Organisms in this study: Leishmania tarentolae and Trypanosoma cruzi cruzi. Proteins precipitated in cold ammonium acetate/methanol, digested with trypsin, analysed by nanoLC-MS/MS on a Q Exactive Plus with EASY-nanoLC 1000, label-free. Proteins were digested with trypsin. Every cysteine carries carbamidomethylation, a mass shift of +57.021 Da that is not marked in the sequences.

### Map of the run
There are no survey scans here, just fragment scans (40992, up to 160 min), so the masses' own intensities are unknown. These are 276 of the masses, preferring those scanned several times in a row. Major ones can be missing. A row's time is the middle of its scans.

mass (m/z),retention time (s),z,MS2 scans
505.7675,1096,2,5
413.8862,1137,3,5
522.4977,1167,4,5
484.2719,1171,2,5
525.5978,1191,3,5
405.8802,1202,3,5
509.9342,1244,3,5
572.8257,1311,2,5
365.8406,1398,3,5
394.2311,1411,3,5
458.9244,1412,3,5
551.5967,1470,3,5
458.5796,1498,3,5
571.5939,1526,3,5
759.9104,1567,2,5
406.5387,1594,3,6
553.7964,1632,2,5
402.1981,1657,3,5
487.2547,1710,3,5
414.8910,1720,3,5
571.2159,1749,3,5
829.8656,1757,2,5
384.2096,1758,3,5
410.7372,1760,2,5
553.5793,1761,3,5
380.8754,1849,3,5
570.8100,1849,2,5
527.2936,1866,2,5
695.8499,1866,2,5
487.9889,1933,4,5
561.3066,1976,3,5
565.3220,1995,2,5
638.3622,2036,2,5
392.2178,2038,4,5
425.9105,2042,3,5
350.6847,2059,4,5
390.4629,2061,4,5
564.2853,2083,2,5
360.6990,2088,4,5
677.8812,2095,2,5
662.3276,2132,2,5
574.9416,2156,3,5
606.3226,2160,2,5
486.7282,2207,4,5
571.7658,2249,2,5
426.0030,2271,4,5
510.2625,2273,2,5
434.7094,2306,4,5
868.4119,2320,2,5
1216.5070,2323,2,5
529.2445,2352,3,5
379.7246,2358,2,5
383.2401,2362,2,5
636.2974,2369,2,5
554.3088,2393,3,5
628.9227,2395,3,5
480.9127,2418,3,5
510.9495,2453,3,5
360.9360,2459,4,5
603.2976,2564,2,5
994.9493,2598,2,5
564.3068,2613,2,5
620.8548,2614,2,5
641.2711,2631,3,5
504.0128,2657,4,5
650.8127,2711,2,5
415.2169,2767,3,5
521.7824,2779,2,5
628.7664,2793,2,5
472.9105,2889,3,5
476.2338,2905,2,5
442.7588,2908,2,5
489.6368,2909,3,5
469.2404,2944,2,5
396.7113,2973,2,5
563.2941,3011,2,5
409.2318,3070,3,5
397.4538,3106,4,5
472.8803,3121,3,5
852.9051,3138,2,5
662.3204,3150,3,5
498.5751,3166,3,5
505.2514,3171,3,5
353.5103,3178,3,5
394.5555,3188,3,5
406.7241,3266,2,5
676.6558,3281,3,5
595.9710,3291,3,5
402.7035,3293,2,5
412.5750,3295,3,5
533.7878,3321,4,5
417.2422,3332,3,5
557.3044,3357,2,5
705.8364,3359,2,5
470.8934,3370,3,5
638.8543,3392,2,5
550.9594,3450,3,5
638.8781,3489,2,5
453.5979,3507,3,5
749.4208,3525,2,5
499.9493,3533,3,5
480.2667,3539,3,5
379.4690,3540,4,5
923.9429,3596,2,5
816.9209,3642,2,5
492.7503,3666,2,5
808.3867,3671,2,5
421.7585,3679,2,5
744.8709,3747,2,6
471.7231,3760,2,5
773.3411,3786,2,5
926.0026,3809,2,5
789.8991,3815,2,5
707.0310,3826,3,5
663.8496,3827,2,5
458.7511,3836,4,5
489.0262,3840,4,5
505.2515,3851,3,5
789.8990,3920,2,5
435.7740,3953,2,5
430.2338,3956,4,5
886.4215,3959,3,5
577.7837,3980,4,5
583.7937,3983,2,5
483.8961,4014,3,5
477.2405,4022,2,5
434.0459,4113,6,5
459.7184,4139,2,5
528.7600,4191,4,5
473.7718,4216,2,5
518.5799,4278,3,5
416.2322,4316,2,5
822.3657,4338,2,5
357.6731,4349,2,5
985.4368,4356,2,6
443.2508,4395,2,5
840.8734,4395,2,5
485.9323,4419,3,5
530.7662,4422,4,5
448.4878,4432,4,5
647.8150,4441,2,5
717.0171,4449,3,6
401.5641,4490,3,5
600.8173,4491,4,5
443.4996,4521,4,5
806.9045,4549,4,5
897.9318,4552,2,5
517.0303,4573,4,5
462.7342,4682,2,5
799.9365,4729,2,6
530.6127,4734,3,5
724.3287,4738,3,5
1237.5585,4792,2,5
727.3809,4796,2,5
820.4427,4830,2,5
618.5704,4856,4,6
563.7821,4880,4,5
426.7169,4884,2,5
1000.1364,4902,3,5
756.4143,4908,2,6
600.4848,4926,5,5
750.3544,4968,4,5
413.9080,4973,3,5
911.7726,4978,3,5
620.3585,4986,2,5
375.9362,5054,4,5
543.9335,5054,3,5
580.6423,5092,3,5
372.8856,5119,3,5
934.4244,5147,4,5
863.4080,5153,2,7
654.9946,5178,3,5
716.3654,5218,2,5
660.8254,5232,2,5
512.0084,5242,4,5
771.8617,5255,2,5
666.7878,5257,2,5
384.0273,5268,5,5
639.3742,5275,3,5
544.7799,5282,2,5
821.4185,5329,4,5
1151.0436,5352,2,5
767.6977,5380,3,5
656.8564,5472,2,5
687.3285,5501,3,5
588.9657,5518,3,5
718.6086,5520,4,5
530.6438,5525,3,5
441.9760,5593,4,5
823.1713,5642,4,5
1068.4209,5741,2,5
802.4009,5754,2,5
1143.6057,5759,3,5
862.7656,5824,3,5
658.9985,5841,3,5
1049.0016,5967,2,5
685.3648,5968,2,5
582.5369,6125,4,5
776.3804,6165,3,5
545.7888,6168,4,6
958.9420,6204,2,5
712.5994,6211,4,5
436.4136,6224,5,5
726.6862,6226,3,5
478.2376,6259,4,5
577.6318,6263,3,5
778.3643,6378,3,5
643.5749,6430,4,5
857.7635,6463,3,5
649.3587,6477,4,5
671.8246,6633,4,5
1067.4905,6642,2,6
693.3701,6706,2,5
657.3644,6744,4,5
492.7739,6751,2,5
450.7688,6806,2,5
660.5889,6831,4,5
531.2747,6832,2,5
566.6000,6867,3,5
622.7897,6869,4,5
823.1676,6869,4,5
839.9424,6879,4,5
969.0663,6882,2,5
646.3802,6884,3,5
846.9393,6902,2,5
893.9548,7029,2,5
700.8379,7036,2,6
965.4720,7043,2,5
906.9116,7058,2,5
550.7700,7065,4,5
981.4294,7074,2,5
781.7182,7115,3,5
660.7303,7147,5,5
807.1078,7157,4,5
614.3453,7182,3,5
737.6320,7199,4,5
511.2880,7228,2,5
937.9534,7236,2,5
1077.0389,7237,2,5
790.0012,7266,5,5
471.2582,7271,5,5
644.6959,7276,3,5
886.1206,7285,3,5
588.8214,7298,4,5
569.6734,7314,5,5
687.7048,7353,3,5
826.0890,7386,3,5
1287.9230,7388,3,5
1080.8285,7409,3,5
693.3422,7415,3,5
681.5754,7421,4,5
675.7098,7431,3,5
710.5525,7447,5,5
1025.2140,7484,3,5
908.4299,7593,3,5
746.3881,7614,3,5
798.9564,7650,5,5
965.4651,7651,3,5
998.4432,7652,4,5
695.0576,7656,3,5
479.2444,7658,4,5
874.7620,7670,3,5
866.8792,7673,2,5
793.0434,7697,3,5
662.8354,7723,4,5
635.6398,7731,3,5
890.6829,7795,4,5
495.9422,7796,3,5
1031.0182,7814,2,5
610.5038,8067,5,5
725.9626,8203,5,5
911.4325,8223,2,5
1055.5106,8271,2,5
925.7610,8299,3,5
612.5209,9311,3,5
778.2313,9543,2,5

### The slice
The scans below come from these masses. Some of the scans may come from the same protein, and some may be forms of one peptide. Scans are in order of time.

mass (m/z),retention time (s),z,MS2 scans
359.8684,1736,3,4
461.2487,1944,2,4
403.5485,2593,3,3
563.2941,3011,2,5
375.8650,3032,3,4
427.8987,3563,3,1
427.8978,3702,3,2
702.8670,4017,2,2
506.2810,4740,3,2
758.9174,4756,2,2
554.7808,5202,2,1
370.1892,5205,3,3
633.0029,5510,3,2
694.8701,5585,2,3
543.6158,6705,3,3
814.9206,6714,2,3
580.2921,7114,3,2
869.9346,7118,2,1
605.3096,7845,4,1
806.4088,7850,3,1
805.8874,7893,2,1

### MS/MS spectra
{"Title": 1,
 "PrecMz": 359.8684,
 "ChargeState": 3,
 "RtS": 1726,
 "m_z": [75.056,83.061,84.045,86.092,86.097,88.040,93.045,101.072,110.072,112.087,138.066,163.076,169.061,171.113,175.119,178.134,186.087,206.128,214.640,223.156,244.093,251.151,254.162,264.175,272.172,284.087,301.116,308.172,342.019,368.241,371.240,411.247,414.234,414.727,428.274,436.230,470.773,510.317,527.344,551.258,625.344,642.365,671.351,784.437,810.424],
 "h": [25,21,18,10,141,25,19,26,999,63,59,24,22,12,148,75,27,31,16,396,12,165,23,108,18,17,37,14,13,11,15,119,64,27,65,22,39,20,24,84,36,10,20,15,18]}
Peak assignments: {"175.12": "y1 +R", "428.27": "y3 +PR", "214.64": "y3++", "527.34": "y4 +V", "264.18": "y4++", "642.37": "y5 +D", "414.23": "y7++ +GQ", "470.77": "y8++ +I", "251.15": "b2 +HI", "308.17": "b3 +G", "436.23": "b4 +Q", "551.26": "b5 +D", "411.25": "y3-NH3", "206.13": "y3-NH3++", "510.32": "y4-NH3", "625.34": "y5-NH3", "810.42": "y7-NH3", "223.16": "a2", "171.11": "internal IG", "186.09": "internal GQ", "244.09": "internal QD", "254.16": "internal PR", "301.12": "internal GQD", "84.05": "Imm-Q-NH3", "86.10": "Imm-L/I", "88.04": "Imm-D", "101.07": "Imm-Q", "110.07": "Imm-H", "112.09": "Imm-R-NH3"}
Proposed sequence: HIGQDVPRR
Posterior probability: 99%
Also possible: none

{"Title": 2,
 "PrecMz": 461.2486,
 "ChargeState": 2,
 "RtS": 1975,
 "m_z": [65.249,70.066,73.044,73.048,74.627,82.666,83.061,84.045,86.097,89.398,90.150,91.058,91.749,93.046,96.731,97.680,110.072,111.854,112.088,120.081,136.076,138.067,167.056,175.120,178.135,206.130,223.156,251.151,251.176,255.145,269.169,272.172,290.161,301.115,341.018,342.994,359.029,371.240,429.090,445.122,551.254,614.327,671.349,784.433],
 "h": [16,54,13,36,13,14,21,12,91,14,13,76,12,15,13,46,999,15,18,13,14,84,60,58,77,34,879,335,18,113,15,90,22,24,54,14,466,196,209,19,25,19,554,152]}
Relative to scan 1, the neutral mass is about 156.10 Da lighter. Shared peaks include that scan's b2, b5 and y1. Shifted by that mass: scan 1's y3 to 272.17 (y2 here), y4 to 371.24 (y3 here).
Peak assignments: {"175.12": "y1 +R", "272.17": "y2 +P", "371.24": "y3 +V", "614.33": "y5 +QD", "671.35": "y6 +G", "784.43": "y7 +I", "251.15": "b2 +HI", "551.25": "b5 +GQD", "255.15": "y2-NH3", "290.16": "b3-H2O", "223.16": "a2", "301.12": "internal GQD", "70.07": "Imm-P", "84.05": "Imm-Q-NH3", "86.10": "Imm-L/I", "110.07": "Imm-H", "112.09": "Imm-R-NH3"}
Proposed sequence: HIGQDVPR
Posterior probability: 99%
Also possible: none

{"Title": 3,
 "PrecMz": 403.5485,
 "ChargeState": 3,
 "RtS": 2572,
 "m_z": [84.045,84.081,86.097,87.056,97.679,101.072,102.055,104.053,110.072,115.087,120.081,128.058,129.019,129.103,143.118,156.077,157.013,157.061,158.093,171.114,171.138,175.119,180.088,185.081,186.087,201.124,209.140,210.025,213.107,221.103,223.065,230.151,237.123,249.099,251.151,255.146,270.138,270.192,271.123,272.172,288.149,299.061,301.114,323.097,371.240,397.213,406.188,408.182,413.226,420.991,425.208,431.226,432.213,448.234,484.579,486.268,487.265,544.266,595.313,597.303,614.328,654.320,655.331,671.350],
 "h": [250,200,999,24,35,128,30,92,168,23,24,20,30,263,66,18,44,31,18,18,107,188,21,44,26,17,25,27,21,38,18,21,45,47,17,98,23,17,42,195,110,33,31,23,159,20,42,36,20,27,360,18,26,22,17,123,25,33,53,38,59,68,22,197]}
Against scan 2, the neutral mass is about 287.14 Da heavier. Recurring here: that scan's y1, y2, y3, y5 and y6.
Peak assignments: {"175.12": "y1 +R", "272.17": "y2 +P", "371.24": "y3 +V", "486.27": "y4 +D", "614.33": "y5 +Q", "671.35": "y6 +G", "288.15": "b2 +MR", "425.21": "b3 +H", "213.11": "b3++", "595.31": "b5 +IG", "158.09": "y1-NH3", "255.15": "y2-NH3", "597.30": "y5-NH3", "654.32": "y6-NH3", "270.14": "b2-H2O", "271.12": "b2-NH3", "408.18": "b3-NH3", "397.21": "a3", "143.12": "internal IG-CO", "171.11": "internal IG", "186.09": "internal GQ", "251.15": "internal HI", "301.11": "internal GQD", "84.05": "Imm-Q-NH3", "86.10": "Imm-L/I", "101.07": "Imm-Q", "104.05": "Imm-M", "110.07": "Imm-H"}
Proposed sequence: MRHIGQDVPR
Posterior probability: 99%
Also possible: none

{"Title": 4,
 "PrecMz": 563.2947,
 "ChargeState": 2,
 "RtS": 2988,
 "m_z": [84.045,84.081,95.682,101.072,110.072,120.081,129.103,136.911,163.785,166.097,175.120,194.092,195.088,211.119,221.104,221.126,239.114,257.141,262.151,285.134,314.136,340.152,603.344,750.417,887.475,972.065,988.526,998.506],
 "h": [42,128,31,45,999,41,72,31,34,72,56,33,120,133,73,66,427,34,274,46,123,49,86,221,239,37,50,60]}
Peak assignments: {"175.12": "y1 +R", "262.15": "y2 +S", "603.34": "y5 +VLE", "750.42": "y6 +F", "887.48": "y7 +H", "988.53": "y8 +T", "239.11": "b2 +HT", "221.10": "b2-H2O", "211.12": "a2", "257.14": "internal HF-CO", "285.13": "internal HF", "84.05": "Imm-E-H2O", "110.07": "Imm-H", "120.08": "Imm-F"}
Proposed sequence: HTHFVLESR
Posterior probability: 99%
Also possible: none

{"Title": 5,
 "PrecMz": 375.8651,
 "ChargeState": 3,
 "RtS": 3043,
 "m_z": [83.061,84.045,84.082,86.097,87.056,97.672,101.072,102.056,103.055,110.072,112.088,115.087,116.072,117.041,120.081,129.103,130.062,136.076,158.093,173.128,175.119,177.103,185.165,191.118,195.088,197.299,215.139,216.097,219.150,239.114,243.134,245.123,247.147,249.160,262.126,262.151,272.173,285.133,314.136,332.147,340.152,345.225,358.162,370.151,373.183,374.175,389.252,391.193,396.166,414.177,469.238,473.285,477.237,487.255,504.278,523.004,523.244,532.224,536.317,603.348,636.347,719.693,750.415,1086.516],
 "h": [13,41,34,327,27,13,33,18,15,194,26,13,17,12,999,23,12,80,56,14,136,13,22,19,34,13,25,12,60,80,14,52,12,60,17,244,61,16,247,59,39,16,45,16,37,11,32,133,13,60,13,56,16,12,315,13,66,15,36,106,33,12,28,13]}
Same neutral mass as scan 4, in a different charge state. The peaks in common include that scan's b2, y1, y2, y5 and y6.
Peak assignments: {"175.12": "y1 +R", "262.15": "y2 +S", "391.19": "y3 +E", "504.28": "y4 +L", "603.35": "y5 +V", "750.42": "y6 +F", "239.11": "b2 +HT", "523.24": "b4 +HF", "262.13": "b4++", "158.09": "y1-NH3", "245.12": "y2-NH3", "373.18": "y3-H2O", "487.26": "y4-NH3", "358.16": "b3-H2O", "215.14": "internal LE-CO", "219.15": "internal FV-CO", "243.13": "internal LE", "247.15": "internal FV", "285.13": "internal HF", "84.05": "Imm-E-H2O", "86.10": "Imm-L/I", "102.06": "Imm-E", "110.07": "Imm-H", "112.09": "Imm-R-NH3", "120.08": "Imm-F"}
Proposed sequence: HTHFVLESR
Posterior probability: 99%
Also possible: none

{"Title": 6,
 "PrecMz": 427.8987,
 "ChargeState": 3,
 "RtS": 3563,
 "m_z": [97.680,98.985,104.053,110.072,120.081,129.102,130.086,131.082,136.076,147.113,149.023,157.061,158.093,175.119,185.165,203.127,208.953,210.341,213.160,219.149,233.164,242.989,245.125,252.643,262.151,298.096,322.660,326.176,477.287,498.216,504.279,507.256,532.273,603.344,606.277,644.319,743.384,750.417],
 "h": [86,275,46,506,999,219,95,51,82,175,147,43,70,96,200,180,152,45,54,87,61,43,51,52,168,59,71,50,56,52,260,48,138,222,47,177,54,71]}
Relative to scan 4, the neutral mass is about 156.10 Da heavier. Recurring here: that scan's y1, y2, y5 and y6.
Peak assignments: {"175.12": "y1 +R", "262.15": "y2 +S", "504.28": "y4 +LE", "252.64": "y4++", "603.34": "y5 +V", "750.42": "y6 +F", "532.27": "b4", "158.09": "y1-NH3", "245.13": "y2-NH3", "185.17": "internal VL-CO", "213.16": "internal VL", "110.07": "Imm-H", "120.08": "Imm-F"}
Proposed sequence: RHTHFVLESR
Posterior probability: 99%
Also possible: none

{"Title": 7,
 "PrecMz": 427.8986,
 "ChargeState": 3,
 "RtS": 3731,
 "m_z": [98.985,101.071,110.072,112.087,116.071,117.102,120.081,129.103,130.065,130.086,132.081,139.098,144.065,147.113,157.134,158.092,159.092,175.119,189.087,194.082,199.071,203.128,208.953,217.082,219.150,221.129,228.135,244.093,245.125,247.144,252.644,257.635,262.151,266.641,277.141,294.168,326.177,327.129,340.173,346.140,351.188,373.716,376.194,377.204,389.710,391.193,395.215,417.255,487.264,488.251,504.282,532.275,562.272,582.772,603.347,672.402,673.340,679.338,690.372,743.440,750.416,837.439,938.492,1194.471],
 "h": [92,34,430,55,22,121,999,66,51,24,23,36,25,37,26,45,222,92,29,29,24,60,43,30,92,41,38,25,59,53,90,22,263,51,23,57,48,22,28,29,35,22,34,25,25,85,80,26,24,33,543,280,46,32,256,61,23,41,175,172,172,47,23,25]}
The same precursor as scan 6, but 3 min later. Recurring here: scan 6's b4, y1, y2, y4, y4++, y5 and y6.
Peak assignments: {"175.12": "y1 +R", "262.15": "y2 +S", "391.19": "y3 +E", "504.28": "y4 +L", "252.64": "y4++", "603.35": "y5 +V", "750.42": "y6 +F", "294.17": "b2 +RH", "395.22": "b3 +T", "532.28": "b4 +H", "266.64": "b4++", "679.34": "b5 +F", "340.17": "b5++", "389.71": "b6++ +V", "158.09": "y1-NH3", "245.13": "y2-NH3", "277.14": "b2-NH3", "377.20": "b3-H2O", "257.64": "b4-H2O++", "189.09": "internal ES-CO", "199.07": "internal ES-H2O", "217.08": "internal ES", "219.15": "internal FV-CO", "247.14": "internal FV", "110.07": "Imm-H", "112.09": "Imm-R-NH3", "120.08": "Imm-F"}
Proposed sequence: RHTHFVLESR
Posterior probability: 99%
Also possible: none

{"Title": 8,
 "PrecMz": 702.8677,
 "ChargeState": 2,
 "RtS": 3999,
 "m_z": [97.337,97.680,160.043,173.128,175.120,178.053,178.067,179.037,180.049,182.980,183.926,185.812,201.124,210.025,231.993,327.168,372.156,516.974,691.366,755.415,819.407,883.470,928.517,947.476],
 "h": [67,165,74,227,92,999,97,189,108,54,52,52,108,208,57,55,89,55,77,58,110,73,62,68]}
Peak assignments: {"175.12": "y1 +R", "691.37": "y5", "947.48": "y7 +QQ", "201.12": "b2 +SL", "755.42": "y6-CH4SO", "327.17": "b4-H2O", "173.13": "a2"}
Proposed sequence: SLSGLQQQM(ox)LQR
Posterior probability: 90%
Also possible: none

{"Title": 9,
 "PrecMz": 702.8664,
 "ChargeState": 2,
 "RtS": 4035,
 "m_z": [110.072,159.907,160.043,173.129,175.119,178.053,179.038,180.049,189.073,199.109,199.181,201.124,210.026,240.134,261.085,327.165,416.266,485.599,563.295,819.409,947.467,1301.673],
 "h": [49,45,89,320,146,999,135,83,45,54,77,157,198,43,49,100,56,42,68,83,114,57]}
Same precursor as scan 8. Shared peaks include that scan's b2, y1 and y7.
Peak assignments: {"175.12": "y1 +R", "416.27": "y3 +LQ", "563.30": "y4 +M(ox)", "819.41": "y6 +QQ", "947.47": "y7 +Q", "201.12": "b2 +SL", "327.17": "b4-H2O", "173.13": "a2"}
Proposed sequence: SLSGLQQQM(ox)LQR
Posterior probability: 99%
Also possible: none

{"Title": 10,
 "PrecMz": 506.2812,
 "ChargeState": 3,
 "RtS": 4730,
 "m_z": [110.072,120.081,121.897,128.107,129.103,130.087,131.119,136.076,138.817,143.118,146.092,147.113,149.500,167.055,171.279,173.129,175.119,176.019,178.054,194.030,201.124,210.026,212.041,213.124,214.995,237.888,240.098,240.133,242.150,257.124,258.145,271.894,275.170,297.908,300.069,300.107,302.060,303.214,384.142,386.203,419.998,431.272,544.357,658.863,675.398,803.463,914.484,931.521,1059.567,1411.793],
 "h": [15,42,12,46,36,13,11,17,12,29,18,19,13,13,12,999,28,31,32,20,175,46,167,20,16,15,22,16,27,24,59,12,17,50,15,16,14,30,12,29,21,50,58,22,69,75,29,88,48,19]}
Against scan 8, the neutral mass is about 112.10 Da heavier. Shared peaks include scan 8's b2. Shifted by that mass: that scan's y5 to 803.46 (y6 here), y7 to 1059.57 (y8 here).
Peak assignments: {"147.11": "y1 +K", "303.21": "y2 +R", "431.27": "y3 +Q", "544.36": "y4 +L", "675.40": "y5 +M", "803.46": "y6 +Q", "931.52": "y7 +Q", "1059.57": "y8 +Q", "658.86": "y11++ +SGL", "201.12": "b2 +SL", "129.10": "y1-H2O", "130.09": "y1-NH3", "914.48": "y7-NH3", "1411.79": "y12-H2O", "173.13": "a2", "240.13": "internal LSG-H2O", "242.15": "internal LQ", "257.12": "internal QQ", "258.15": "internal LSG", "386.20": "internal SGLQ"}
Proposed sequence: SLSGLQQQMLQRK
Posterior probability: 98%
Also possible: none

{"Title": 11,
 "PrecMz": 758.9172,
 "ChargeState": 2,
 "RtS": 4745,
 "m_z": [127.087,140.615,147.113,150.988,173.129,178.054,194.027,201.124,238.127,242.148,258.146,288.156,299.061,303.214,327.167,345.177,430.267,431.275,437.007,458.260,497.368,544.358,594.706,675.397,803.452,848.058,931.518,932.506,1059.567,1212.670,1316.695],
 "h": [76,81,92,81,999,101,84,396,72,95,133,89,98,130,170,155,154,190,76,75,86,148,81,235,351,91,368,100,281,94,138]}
Same neutral mass as scan 10, in a different charge state and at about the same time. Shared peaks include scan 10's y1, y2, y3, y4, y5, y6, y7 and y8.
Peak assignments: {"147.11": "y1 +K", "303.21": "y2 +R", "431.28": "y3 +Q", "544.36": "y4 +L", "675.40": "y5 +M", "803.45": "y6 +Q", "931.52": "y7 +Q", "1059.57": "y8 +Q", "1316.70": "y11 +SGL", "201.12": "b2 +SL", "288.16": "b3 +S", "345.18": "b4 +G", "458.26": "b5 +L", "1212.67": "y10-NH3", "327.17": "b4-H2O", "173.13": "a2", "430.27": "a5", "242.15": "internal LQ", "258.15": "internal LSG"}
Proposed sequence: SLSGLQQQMLQRK
Posterior probability: 99%
Also possible: none

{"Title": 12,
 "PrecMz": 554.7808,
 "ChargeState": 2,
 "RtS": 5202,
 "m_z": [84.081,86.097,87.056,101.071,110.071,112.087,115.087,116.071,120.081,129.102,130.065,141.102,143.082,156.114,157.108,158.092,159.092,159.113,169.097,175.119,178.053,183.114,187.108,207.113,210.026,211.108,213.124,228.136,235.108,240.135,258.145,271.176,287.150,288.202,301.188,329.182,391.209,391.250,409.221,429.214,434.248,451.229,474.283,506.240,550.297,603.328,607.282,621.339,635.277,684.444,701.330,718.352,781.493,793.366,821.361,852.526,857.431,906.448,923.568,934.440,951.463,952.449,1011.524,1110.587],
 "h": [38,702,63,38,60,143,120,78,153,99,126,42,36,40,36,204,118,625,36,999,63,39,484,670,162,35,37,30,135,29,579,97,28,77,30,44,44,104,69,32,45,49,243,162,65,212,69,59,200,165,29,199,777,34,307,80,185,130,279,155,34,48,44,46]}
Peak assignments: {"175.12": "y1 +R", "288.20": "y2 +L", "474.28": "y3 +W", "603.33": "y4 +E", "718.35": "y5 +D", "235.11": "b2 +SF", "391.21": "b3 +R", "506.24": "b4 +D", "635.28": "b5 +E", "821.36": "b6 +W", "934.44": "b7 +L", "157.11": "y1-H2O", "158.09": "y1-NH3", "271.18": "y2-NH3", "701.33": "y5-NH3", "857.43": "y6-NH3", "429.21": "y6-NH3++", "207.11": "a2", "607.28": "a5", "793.37": "a6", "906.45": "a7", "86.10": "Imm-L/I", "112.09": "Imm-R-NH3", "120.08": "Imm-F", "159.09": "Imm-W"}
Proposed sequence: SFRDEWLR
Posterior probability: 99%
Also possible: none
Probable co-eluting peptide: SVAAPPISVIR, charge 2, m/z 555.34; its peaks: b2 187.11, b3 258.15, b4 329.18, y6 684.44, y7 781.49, y8 852.53, y9 923.57

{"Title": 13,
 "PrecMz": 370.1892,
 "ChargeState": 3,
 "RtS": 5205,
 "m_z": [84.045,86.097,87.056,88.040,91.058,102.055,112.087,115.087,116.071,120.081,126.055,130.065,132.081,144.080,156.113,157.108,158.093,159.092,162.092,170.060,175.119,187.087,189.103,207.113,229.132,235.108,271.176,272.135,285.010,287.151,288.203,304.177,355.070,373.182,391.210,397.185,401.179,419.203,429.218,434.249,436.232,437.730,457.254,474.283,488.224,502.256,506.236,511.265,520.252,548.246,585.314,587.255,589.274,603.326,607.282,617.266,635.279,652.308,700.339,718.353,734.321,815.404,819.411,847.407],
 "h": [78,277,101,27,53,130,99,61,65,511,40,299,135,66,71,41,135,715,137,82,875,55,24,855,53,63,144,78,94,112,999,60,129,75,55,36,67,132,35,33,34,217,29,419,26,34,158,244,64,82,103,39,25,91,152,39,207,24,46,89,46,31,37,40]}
The same neutral mass as scan 12, in a different charge state and at about the same time. The peaks in common include that scan's b3, b4, b5, y1, y2, y3, y4 and y5.
Peak assignments: {"175.12": "y1 +R", "288.20": "y2 +L", "474.28": "y3 +W", "603.33": "y4 +E", "718.35": "y5 +D", "437.73": "y6++ +R", "511.27": "y7++ +F", "235.11": "b2 +SF", "391.21": "b3 +R", "506.24": "b4 +D", "635.28": "b5 +E", "157.11": "y1-H2O", "158.09": "y1-NH3", "271.18": "y2-NH3", "457.25": "y3-NH3", "229.13": "y3-NH3++", "585.31": "y4-H2O", "700.34": "y5-H2O", "429.22": "y6-NH3++", "502.26": "y7-H2O++", "488.22": "b4-H2O", "617.27": "b5-H2O", "207.11": "a2", "607.28": "a5", "272.14": "internal RD", "304.18": "internal FR", "401.18": "internal RDE", "419.20": "internal FRD", "548.25": "internal FRDE", "587.26": "internal RDEW", "84.05": "Imm-E-H2O", "86.10": "Imm-L/I", "88.04": "Imm-D", "102.06": "Imm-E", "112.09": "Imm-R-NH3", "120.08": "Imm-F", "159.09": "Imm-W"}
Proposed sequence: SFRDEWLR
Posterior probability: 99%
Also possible: none

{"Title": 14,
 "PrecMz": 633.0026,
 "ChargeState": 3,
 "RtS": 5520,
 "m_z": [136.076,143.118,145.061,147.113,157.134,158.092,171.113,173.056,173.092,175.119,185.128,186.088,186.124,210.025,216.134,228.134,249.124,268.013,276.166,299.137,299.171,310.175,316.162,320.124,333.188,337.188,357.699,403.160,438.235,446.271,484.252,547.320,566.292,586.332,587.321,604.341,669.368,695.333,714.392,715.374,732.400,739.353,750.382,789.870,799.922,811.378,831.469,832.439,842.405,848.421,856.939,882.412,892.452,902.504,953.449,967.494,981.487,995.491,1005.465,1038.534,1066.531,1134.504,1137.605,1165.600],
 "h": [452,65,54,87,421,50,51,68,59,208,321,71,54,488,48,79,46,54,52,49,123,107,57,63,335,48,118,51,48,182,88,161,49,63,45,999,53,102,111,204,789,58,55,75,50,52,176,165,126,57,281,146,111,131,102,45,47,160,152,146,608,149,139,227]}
Peak assignments: {"175.12": "y1 +R", "276.17": "y2 +T", "333.19": "y3 +G", "446.27": "y4 +L", "547.32": "y5 +T", "604.34": "y6 +G", "732.40": "y7 +Q", "831.47": "y8 +V", "902.50": "y9 +A", "750.38": "y13++", "799.92": "y14++ +V", "856.94": "y15++ +N", "892.45": "y16++ +A", "185.13": "b2 +LA", "299.17": "b3 +N", "669.37": "b6 +VDR", "995.49": "b8 +YY", "1066.53": "b9 +A", "1165.60": "b10 +V", "158.09": "y1-NH3", "316.16": "y3-NH3", "586.33": "y6-H2O", "714.39": "y7-H2O", "715.37": "y7-NH3", "357.70": "y7-H2O++", "848.42": "y15-NH3++", "157.13": "a2", "967.49": "a8", "1038.53": "a9", "1137.61": "a10", "143.12": "internal AV-CO", "171.11": "internal AV", "186.09": "internal AN", "228.13": "internal VQ", "136.08": "Imm-Y"}
Proposed sequence: LANVDRYYAVQGTLGTR
Posterior probability: 99%
Also possible: none
Probable co-eluting peptide: DGFTAGSKEYFEQQYK, charge 3, m/z 633.29; its peaks: y1 147.11, b2 173.06, y2 310.18, b3 320.12, y3 438.24, y4 566.29, y5 695.33, y6 842.41, y7 1005.47, y8 1134.50

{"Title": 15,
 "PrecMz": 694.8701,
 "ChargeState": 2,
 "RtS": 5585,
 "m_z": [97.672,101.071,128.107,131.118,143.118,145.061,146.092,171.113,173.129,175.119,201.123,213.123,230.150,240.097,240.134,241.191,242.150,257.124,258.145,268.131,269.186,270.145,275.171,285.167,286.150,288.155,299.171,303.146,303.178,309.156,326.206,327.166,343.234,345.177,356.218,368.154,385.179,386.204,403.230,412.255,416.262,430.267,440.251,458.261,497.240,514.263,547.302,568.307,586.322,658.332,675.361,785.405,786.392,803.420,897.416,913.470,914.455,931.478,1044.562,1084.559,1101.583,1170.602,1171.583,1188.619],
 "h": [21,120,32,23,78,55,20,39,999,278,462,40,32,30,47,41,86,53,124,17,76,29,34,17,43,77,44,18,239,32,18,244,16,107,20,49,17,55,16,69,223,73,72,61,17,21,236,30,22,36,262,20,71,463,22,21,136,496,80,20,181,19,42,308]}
Compared with scan 9, this peptide measures about 15.99 Da lighter. Shared peaks include scan 9's b2, y1 and y3. Shifted by that mass: that scan's y4 to 547.30, y6 to 803.42, y7 to 931.48.
Peak assignments: {"175.12": "y1 +R", "303.18": "y2 +Q", "416.26": "y3 +L", "547.30": "y4 +M", "675.36": "y5 +Q", "803.42": "y6 +Q", "931.48": "y7 +Q", "1044.56": "y8 +L", "1101.58": "y9 +G", "1188.62": "y10 +S", "201.12": "b2 +SL", "288.16": "b3 +S", "345.18": "b4 +G", "458.26": "b5 +L", "586.32": "b6 +Q", "285.17": "y2-H2O", "286.15": "y2-NH3", "658.33": "y5-NH3", "786.39": "y6-NH3", "914.46": "y7-NH3", "1084.56": "y9-NH3", "1170.60": "y10-H2O", "1171.58": "y10-NH3", "270.15": "b3-H2O", "327.17": "b4-H2O", "440.25": "b5-H2O", "568.31": "b6-H2O", "173.13": "a2", "430.27": "a5", "143.12": "internal GL-CO", "145.06": "internal SG", "171.11": "internal GL", "240.13": "internal LSG-H2O", "242.15": "internal LQ", "257.12": "internal QQ", "258.15": "internal LSG", "299.17": "internal GLQ", "386.20": "internal SGLQ", "101.07": "Imm-Q"}
Proposed sequence: SLSGLQQQMLQR
Posterior probability: 99%
Also possible: none

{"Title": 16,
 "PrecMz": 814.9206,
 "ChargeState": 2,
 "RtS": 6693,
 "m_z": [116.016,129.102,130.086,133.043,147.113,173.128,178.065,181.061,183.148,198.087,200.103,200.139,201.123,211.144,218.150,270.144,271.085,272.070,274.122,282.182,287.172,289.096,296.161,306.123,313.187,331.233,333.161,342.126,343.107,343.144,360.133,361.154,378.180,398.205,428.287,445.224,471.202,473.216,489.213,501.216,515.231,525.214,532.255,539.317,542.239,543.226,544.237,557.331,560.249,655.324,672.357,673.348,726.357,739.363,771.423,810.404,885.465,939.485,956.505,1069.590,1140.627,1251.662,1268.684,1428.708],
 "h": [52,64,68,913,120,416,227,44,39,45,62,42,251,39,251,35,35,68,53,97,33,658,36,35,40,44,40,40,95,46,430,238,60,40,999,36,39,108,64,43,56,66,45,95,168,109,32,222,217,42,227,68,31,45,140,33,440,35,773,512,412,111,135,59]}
Peak assignments: {"147.11": "y1 +K", "218.15": "y2 +A", "331.23": "y3 +L", "428.29": "y4 +P", "557.33": "y5 +E", "672.36": "y6 +D", "771.42": "y7 +V", "885.47": "y8 +N", "956.51": "y9 +A", "1069.59": "y10 +L", "1140.63": "y11 +A", "1268.68": "y12 +Q", "1428.71": "y13 +C", "201.12": "b2 +SL", "361.15": "b3 +C", "489.21": "b4 +Q", "560.25": "b5 +A", "129.10": "y1-H2O", "130.09": "y1-NH3", "200.14": "y2-H2O", "539.32": "y5-H2O", "1251.66": "y12-NH3", "343.14": "b3-H2O", "471.20": "b4-H2O", "542.24": "b5-H2O", "543.23": "b5-NH3", "655.32": "b6-H2O", "726.36": "b7-H2O", "173.13": "a2", "333.16": "a3", "532.26": "a5", "183.15": "internal PL-CO", "200.10": "internal QA", "211.14": "internal PL", "274.12": "internal LC", "282.18": "internal PLA", "289.10": "internal CQ", "313.19": "internal QAL", "342.13": "internal DEP", "360.13": "internal CQA", "473.22": "internal LCQA", "133.04": "Imm-C(cam)"}
Proposed sequence: SLCQALANVDEPLAK
Posterior probability: 99%
Also possible: none

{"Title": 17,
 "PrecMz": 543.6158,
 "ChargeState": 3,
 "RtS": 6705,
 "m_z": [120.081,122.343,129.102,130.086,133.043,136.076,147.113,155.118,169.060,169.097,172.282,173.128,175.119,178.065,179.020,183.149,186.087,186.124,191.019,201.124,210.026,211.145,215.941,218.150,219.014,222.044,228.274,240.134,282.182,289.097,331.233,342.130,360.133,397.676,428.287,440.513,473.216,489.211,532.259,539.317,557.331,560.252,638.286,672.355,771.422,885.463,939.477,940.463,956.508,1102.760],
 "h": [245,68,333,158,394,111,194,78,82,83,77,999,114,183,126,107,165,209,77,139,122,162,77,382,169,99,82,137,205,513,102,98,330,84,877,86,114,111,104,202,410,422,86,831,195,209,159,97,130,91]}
The same neutral mass as scan 16, in a different charge state and at about the same time. Recurring here: that scan's y2, y3, y4, y5, y6, y7, y8 and y9.
Peak assignments: {"147.11": "y1 +K", "218.15": "y2 +A", "331.23": "y3 +L", "428.29": "y4 +P", "557.33": "y5 +E", "672.36": "y6 +D", "771.42": "y7 +V", "885.46": "y8 +N", "956.51": "y9 +A", "201.12": "b2 +SL", "489.21": "b4 +CQ", "560.25": "b5 +A", "129.10": "y1-H2O", "130.09": "y1-NH3", "539.32": "y5-H2O", "939.48": "b9-H2O", "940.46": "b9-NH3", "173.13": "a2", "532.26": "a5", "183.15": "internal PL-CO", "186.09": "internal AN", "211.15": "internal PL", "282.18": "internal PLA", "289.10": "internal CQ", "342.13": "internal DEP", "360.13": "internal CQA", "473.22": "internal LCQA", "133.04": "Imm-C(cam)"}
Proposed sequence: SLCQALANVDEPLAK
Posterior probability: 99%
Also possible: none

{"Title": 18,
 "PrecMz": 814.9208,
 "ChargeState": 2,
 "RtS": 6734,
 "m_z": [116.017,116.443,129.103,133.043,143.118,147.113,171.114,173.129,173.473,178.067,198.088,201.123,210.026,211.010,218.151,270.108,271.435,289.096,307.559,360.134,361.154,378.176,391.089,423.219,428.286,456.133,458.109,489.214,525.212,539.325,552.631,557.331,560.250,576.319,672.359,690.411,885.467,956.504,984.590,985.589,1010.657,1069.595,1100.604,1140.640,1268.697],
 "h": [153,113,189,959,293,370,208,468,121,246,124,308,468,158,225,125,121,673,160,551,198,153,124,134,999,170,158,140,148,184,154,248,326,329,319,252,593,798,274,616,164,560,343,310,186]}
The same precursor as scan 16. Shared peaks include scan 16's y4, y5, y6, y8, y9, y10, y11 and y12.
Peak assignments: {"147.11": "y1 +K", "218.15": "y2 +A", "428.29": "y4 +PL", "557.33": "y5 +E", "672.36": "y6 +D", "885.47": "y8 +NV", "956.50": "y9 +A", "1069.60": "y10 +L", "1140.64": "y11 +A", "1268.70": "y12 +Q", "201.12": "b2 +SL", "361.15": "b3 +C", "489.21": "b4 +Q", "560.25": "b5 +A", "129.10": "y1-H2O", "539.33": "y5-H2O", "173.13": "a2", "289.10": "internal CQ", "360.13": "internal CQA", "133.04": "Imm-C(cam)"}
Proposed sequence: SLCQALANVDEPLAK
Posterior probability: 99%
Also possible: none

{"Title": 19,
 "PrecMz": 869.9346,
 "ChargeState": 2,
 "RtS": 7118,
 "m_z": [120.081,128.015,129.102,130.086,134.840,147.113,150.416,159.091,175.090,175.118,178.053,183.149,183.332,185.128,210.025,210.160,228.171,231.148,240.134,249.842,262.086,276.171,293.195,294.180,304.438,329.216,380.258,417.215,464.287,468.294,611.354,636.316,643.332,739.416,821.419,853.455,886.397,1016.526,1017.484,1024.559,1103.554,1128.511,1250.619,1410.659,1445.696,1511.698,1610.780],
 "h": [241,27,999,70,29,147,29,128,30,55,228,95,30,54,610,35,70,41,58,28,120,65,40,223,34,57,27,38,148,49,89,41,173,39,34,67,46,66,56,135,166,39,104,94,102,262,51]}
Peak assignments: {"147.11": "y1 +K", "294.18": "y2 +F", "464.29": "y4 +GL", "611.35": "y5 +F", "739.42": "y6 +Q", "853.46": "y7 +N", "1016.53": "y8 +Y", "1103.55": "y9 +S", "1250.62": "y10 +F", "1410.66": "y11 +C", "1511.70": "y12 +T", "1610.78": "y13 +V", "228.17": "b2 +KV", "329.22": "b3 +T", "636.32": "b5 +CF", "1128.51": "b9", "1445.70": "b12 +FGL", "129.10": "y1-H2O", "130.09": "y1-NH3", "276.17": "y2-H2O", "210.16": "b2-H2O", "262.09": "internal TC", "120.08": "Imm-F"}
Proposed sequence: KVTCFSYNQFGLFK
Posterior probability: 99%
Also possible: none

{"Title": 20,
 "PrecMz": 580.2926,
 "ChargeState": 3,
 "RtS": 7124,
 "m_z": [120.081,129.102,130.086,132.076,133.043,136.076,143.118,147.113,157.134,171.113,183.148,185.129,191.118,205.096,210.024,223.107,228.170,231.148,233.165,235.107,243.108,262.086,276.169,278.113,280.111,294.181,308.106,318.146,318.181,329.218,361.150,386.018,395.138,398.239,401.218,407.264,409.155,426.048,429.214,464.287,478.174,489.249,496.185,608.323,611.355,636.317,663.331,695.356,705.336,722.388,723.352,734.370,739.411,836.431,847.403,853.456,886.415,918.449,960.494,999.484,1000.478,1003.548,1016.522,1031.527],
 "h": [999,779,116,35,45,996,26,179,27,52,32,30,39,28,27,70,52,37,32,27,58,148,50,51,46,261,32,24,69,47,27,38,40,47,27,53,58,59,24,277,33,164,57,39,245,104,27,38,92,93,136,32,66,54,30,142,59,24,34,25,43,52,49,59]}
Same neutral mass as scan 19, in a different charge state and at about the same time. Recurring here: scan 19's b5, y1, y2, y4, y5, y6, y7 and y8.
Peak assignments: {"147.11": "y1 +K", "294.18": "y2 +F", "407.26": "y3 +L", "464.29": "y4 +G", "611.36": "y5 +F", "739.41": "y6 +Q", "853.46": "y7 +N", "1016.52": "y8 +Y", "228.17": "b2 +KV", "329.22": "b3 +T", "489.25": "b4 +C", "636.32": "b5 +F", "723.35": "b6 +S", "886.42": "b7 +Y", "129.10": "y1-H2O", "130.09": "y1-NH3", "276.17": "y2-H2O", "722.39": "y6-NH3", "836.43": "y7-NH3", "999.48": "y8-NH3", "705.34": "b6-H2O", "608.32": "a5", "695.36": "a6", "143.12": "internal GL-CO", "171.11": "internal GL", "205.10": "internal FG", "235.11": "internal FS", "243.11": "internal NQ", "262.09": "internal TC", "278.11": "internal YN", "280.11": "internal CF-CO", "308.11": "internal CF", "318.18": "internal FGL", "395.14": "internal CFS", "409.16": "internal TCF", "496.19": "internal TCFS", "120.08": "Imm-F", "133.04": "Imm-C(cam)", "136.08": "Imm-Y"}
Proposed sequence: KVTCFSYNQFGLFK
Posterior probability: 99%
Also possible: none

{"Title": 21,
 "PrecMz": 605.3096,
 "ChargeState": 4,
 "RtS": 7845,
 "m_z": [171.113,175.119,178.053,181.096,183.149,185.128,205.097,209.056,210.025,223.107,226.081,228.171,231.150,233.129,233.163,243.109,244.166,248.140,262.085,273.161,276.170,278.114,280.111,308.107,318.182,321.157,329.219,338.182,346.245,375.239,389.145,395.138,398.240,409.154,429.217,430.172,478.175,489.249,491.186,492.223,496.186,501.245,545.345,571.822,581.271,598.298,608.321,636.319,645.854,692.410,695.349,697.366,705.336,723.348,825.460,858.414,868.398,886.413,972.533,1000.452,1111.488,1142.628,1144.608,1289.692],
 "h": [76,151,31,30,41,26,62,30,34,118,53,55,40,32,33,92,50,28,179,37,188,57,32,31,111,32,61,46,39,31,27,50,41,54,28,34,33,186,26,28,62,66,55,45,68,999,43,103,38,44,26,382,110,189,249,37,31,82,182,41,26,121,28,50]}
Peak assignments: {"175.12": "y1 +R", "338.18": "y2 +Y", "501.25": "y3 +Y", "598.30": "y4 +P", "697.37": "y5 +V", "825.46": "y6 +K", "972.53": "y7 +F", "1142.63": "y9 +GL", "571.82": "y9++", "1289.69": "y10 +F", "228.17": "b2 +KV", "329.22": "b3 +T", "489.25": "b4 +C", "636.32": "b5 +F", "723.35": "b6 +S", "886.41": "b7 +Y", "1000.45": "b8 +N", "321.16": "y2-NH3", "581.27": "y4-NH3", "705.34": "b6-H2O", "868.40": "b7-H2O", "492.22": "b8-NH3++", "1111.49": "b9-NH3", "608.32": "a5", "858.41": "a7", "171.11": "internal GL", "205.10": "internal FG", "243.11": "internal NQ", "262.09": "internal TC", "276.17": "internal FK", "278.11": "internal YN", "280.11": "internal CF-CO", "308.11": "internal CF", "318.18": "internal FGL", "375.24": "internal FKV", "395.14": "internal CFS", "409.15": "internal TCF", "496.19": "internal TCFS"}
Proposed sequence: KVTCFSYNQFGLFKVPYYR picked at isotope +1
Posterior probability: 99%
Also possible: none

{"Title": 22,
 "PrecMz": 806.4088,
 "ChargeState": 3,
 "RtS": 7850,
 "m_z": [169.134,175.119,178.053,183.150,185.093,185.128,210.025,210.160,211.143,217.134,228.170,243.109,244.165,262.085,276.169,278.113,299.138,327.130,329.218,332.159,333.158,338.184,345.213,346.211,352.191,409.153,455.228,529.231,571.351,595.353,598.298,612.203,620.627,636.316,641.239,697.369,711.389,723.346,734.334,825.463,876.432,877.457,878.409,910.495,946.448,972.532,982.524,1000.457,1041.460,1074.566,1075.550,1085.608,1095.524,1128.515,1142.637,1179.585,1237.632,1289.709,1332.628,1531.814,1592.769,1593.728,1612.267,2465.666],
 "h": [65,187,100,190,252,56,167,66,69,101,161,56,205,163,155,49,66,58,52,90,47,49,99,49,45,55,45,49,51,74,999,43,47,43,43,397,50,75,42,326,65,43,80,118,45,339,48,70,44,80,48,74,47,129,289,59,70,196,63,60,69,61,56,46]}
Relative to scan 20, the neutral mass is about 678.35 Da heavier. Recurring here: that scan's b2, b3, b5 and b6. Moved by the same mass: scan 20's y1 to 825.46 (y6 here), y2 to 972.53 (y7 here), y3 to 1085.61 (y8 here), y4 to 1142.64 (y9 here), y5 to 1289.71 (y10 here).
Peak assignments: {"175.12": "y1 +R", "338.18": "y2 +Y", "598.30": "y4 +PY", "697.37": "y5 +V", "825.46": "y6 +K", "972.53": "y7 +F", "1085.61": "y8 +L", "1142.64": "y9 +G", "1289.71": "y10 +F", "1531.81": "y12 +NQ", "1095.52": "y17++", "228.17": "b2 +KV", "329.22": "b3 +T", "636.32": "b5 +CF", "723.35": "b6 +S", "1000.46": "b8 +YN", "1128.52": "b9 +Q", "1332.63": "b11 +FG", "1592.77": "b13 +LF", "210.16": "b2-H2O", "211.14": "b2-NH3", "243.11": "internal NQ", "262.09": "internal TC", "276.17": "internal FK", "278.11": "internal YN", "333.16": "internal QFG", "409.15": "internal TCF"}
Proposed sequence: KVTCFSYNQFGLFKVPYYR
Posterior probability: 99%
Also possible: none

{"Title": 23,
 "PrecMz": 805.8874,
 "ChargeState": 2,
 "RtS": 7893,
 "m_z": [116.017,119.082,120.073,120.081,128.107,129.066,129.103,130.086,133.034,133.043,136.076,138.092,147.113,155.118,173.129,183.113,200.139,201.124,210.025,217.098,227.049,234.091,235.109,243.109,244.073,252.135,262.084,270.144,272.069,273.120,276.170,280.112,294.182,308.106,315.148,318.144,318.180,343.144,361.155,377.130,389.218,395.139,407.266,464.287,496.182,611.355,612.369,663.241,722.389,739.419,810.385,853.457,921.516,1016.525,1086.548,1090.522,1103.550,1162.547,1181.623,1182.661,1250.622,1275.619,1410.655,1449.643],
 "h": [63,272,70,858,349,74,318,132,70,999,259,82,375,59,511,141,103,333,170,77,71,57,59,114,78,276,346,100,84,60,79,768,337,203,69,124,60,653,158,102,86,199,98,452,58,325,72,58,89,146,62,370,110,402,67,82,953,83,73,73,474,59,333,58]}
Against scan 19, the neutral mass is about 128.09 Da lighter. Shared peaks include that scan's y4, y5, y6, y7, y8, y9, y10 and y11. Shifted by that mass: that scan's b3 to 201.12 (b2 here).
Peak assignments: {"147.11": "y1 +K", "294.18": "y2 +F", "407.27": "y3 +L", "464.29": "y4 +G", "611.36": "y5 +F", "739.42": "y6 +Q", "853.46": "y7 +N", "1016.53": "y8 +Y", "1103.55": "y9 +S", "1250.62": "y10 +F", "1410.66": "y11 +C", "201.12": "b2 +VT", "361.16": "b3 +C", "129.10": "y1-H2O", "130.09": "y1-NH3", "276.17": "y2-H2O", "722.39": "y6-NH3", "183.11": "b2-H2O", "343.14": "b3-H2O", "173.13": "a2", "217.10": "internal FS-H2O", "234.09": "internal TC-CO", "235.11": "internal FS", "243.11": "internal NQ", "244.07": "internal TC-H2O", "262.08": "internal TC", "280.11": "internal CF-CO", "308.11": "internal CF", "318.18": "internal FGL", "377.13": "internal CFS-H2O", "395.14": "internal CFS", "120.08": "Imm-F", "133.04": "Imm-C(cam)", "136.08": "Imm-Y"}
Proposed sequence: VTCFSYNQFGLFK
Posterior probability: 99%
Also possible: none

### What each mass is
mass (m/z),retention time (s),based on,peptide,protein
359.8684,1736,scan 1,HIGQDVPRR,Uncharacterized protein (A0A640K9I7)
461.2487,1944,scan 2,HIGQDVPR,Uncharacterized protein (A0A640K9I7)
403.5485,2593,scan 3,MRHIGQDVPR,Uncharacterized protein (A0A640K9I7)
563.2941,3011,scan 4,HTHFVLESR,Uncharacterized protein (A0A640K9I7)
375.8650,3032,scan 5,HTHFVLESR,Uncharacterized protein (A0A640K9I7)
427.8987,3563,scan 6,RHTHFVLESR,Uncharacterized protein (A0A640K9I7)
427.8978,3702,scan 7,RHTHFVLESR,Uncharacterized protein (A0A640K9I7)
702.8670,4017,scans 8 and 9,SLSGLQQQM(ox)LQR,Uncharacterized protein (A0A640K9I7)
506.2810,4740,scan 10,SLSGLQQQMLQRK,Uncharacterized protein (A0A640K9I7)
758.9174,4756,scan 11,SLSGLQQQMLQRK,Uncharacterized protein (A0A640K9I7)
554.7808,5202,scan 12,SFRDEWLR,Uncharacterized protein (A0A640K9I7)
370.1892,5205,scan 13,SFRDEWLR,Uncharacterized protein (A0A640K9I7)
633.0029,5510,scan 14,LANVDRYYAVQGTLGTR,Uncharacterized protein (A0A640K9I7)
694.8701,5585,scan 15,SLSGLQQQMLQR,Uncharacterized protein (A0A640K9I7)
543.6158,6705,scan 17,SLCQALANVDEPLAK,Uncharacterized protein (A0A640K9I7)
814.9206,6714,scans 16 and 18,SLCQALANVDEPLAK,Uncharacterized protein (A0A640K9I7)
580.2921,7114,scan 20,KVTCFSYNQFGLFK,Uncharacterized protein (A0A640K9I7)
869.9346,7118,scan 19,KVTCFSYNQFGLFK,Uncharacterized protein (A0A640K9I7)
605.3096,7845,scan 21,KVTCFSYNQFGLFKVPYYR picked at isotope +1,Uncharacterized protein (A0A640K9I7)
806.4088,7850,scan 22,KVTCFSYNQFGLFKVPYYR,Uncharacterized protein (A0A640K9I7)
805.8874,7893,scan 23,VTCFSYNQFGLFK,Uncharacterized protein (A0A640K9I7)

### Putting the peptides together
- Scans 1, 2, 3, 4, 5, 6, 7, 8, 9, 10, 11, 12, 13, 14, 15, 16, 17, 18, 19, 20, 21, 22 and 23: 13 peptides of Uncharacterized protein (LtaPh_0704600, A0A640K9I7). These scans cover residues 10-29 and 35-105 of its 166 residues.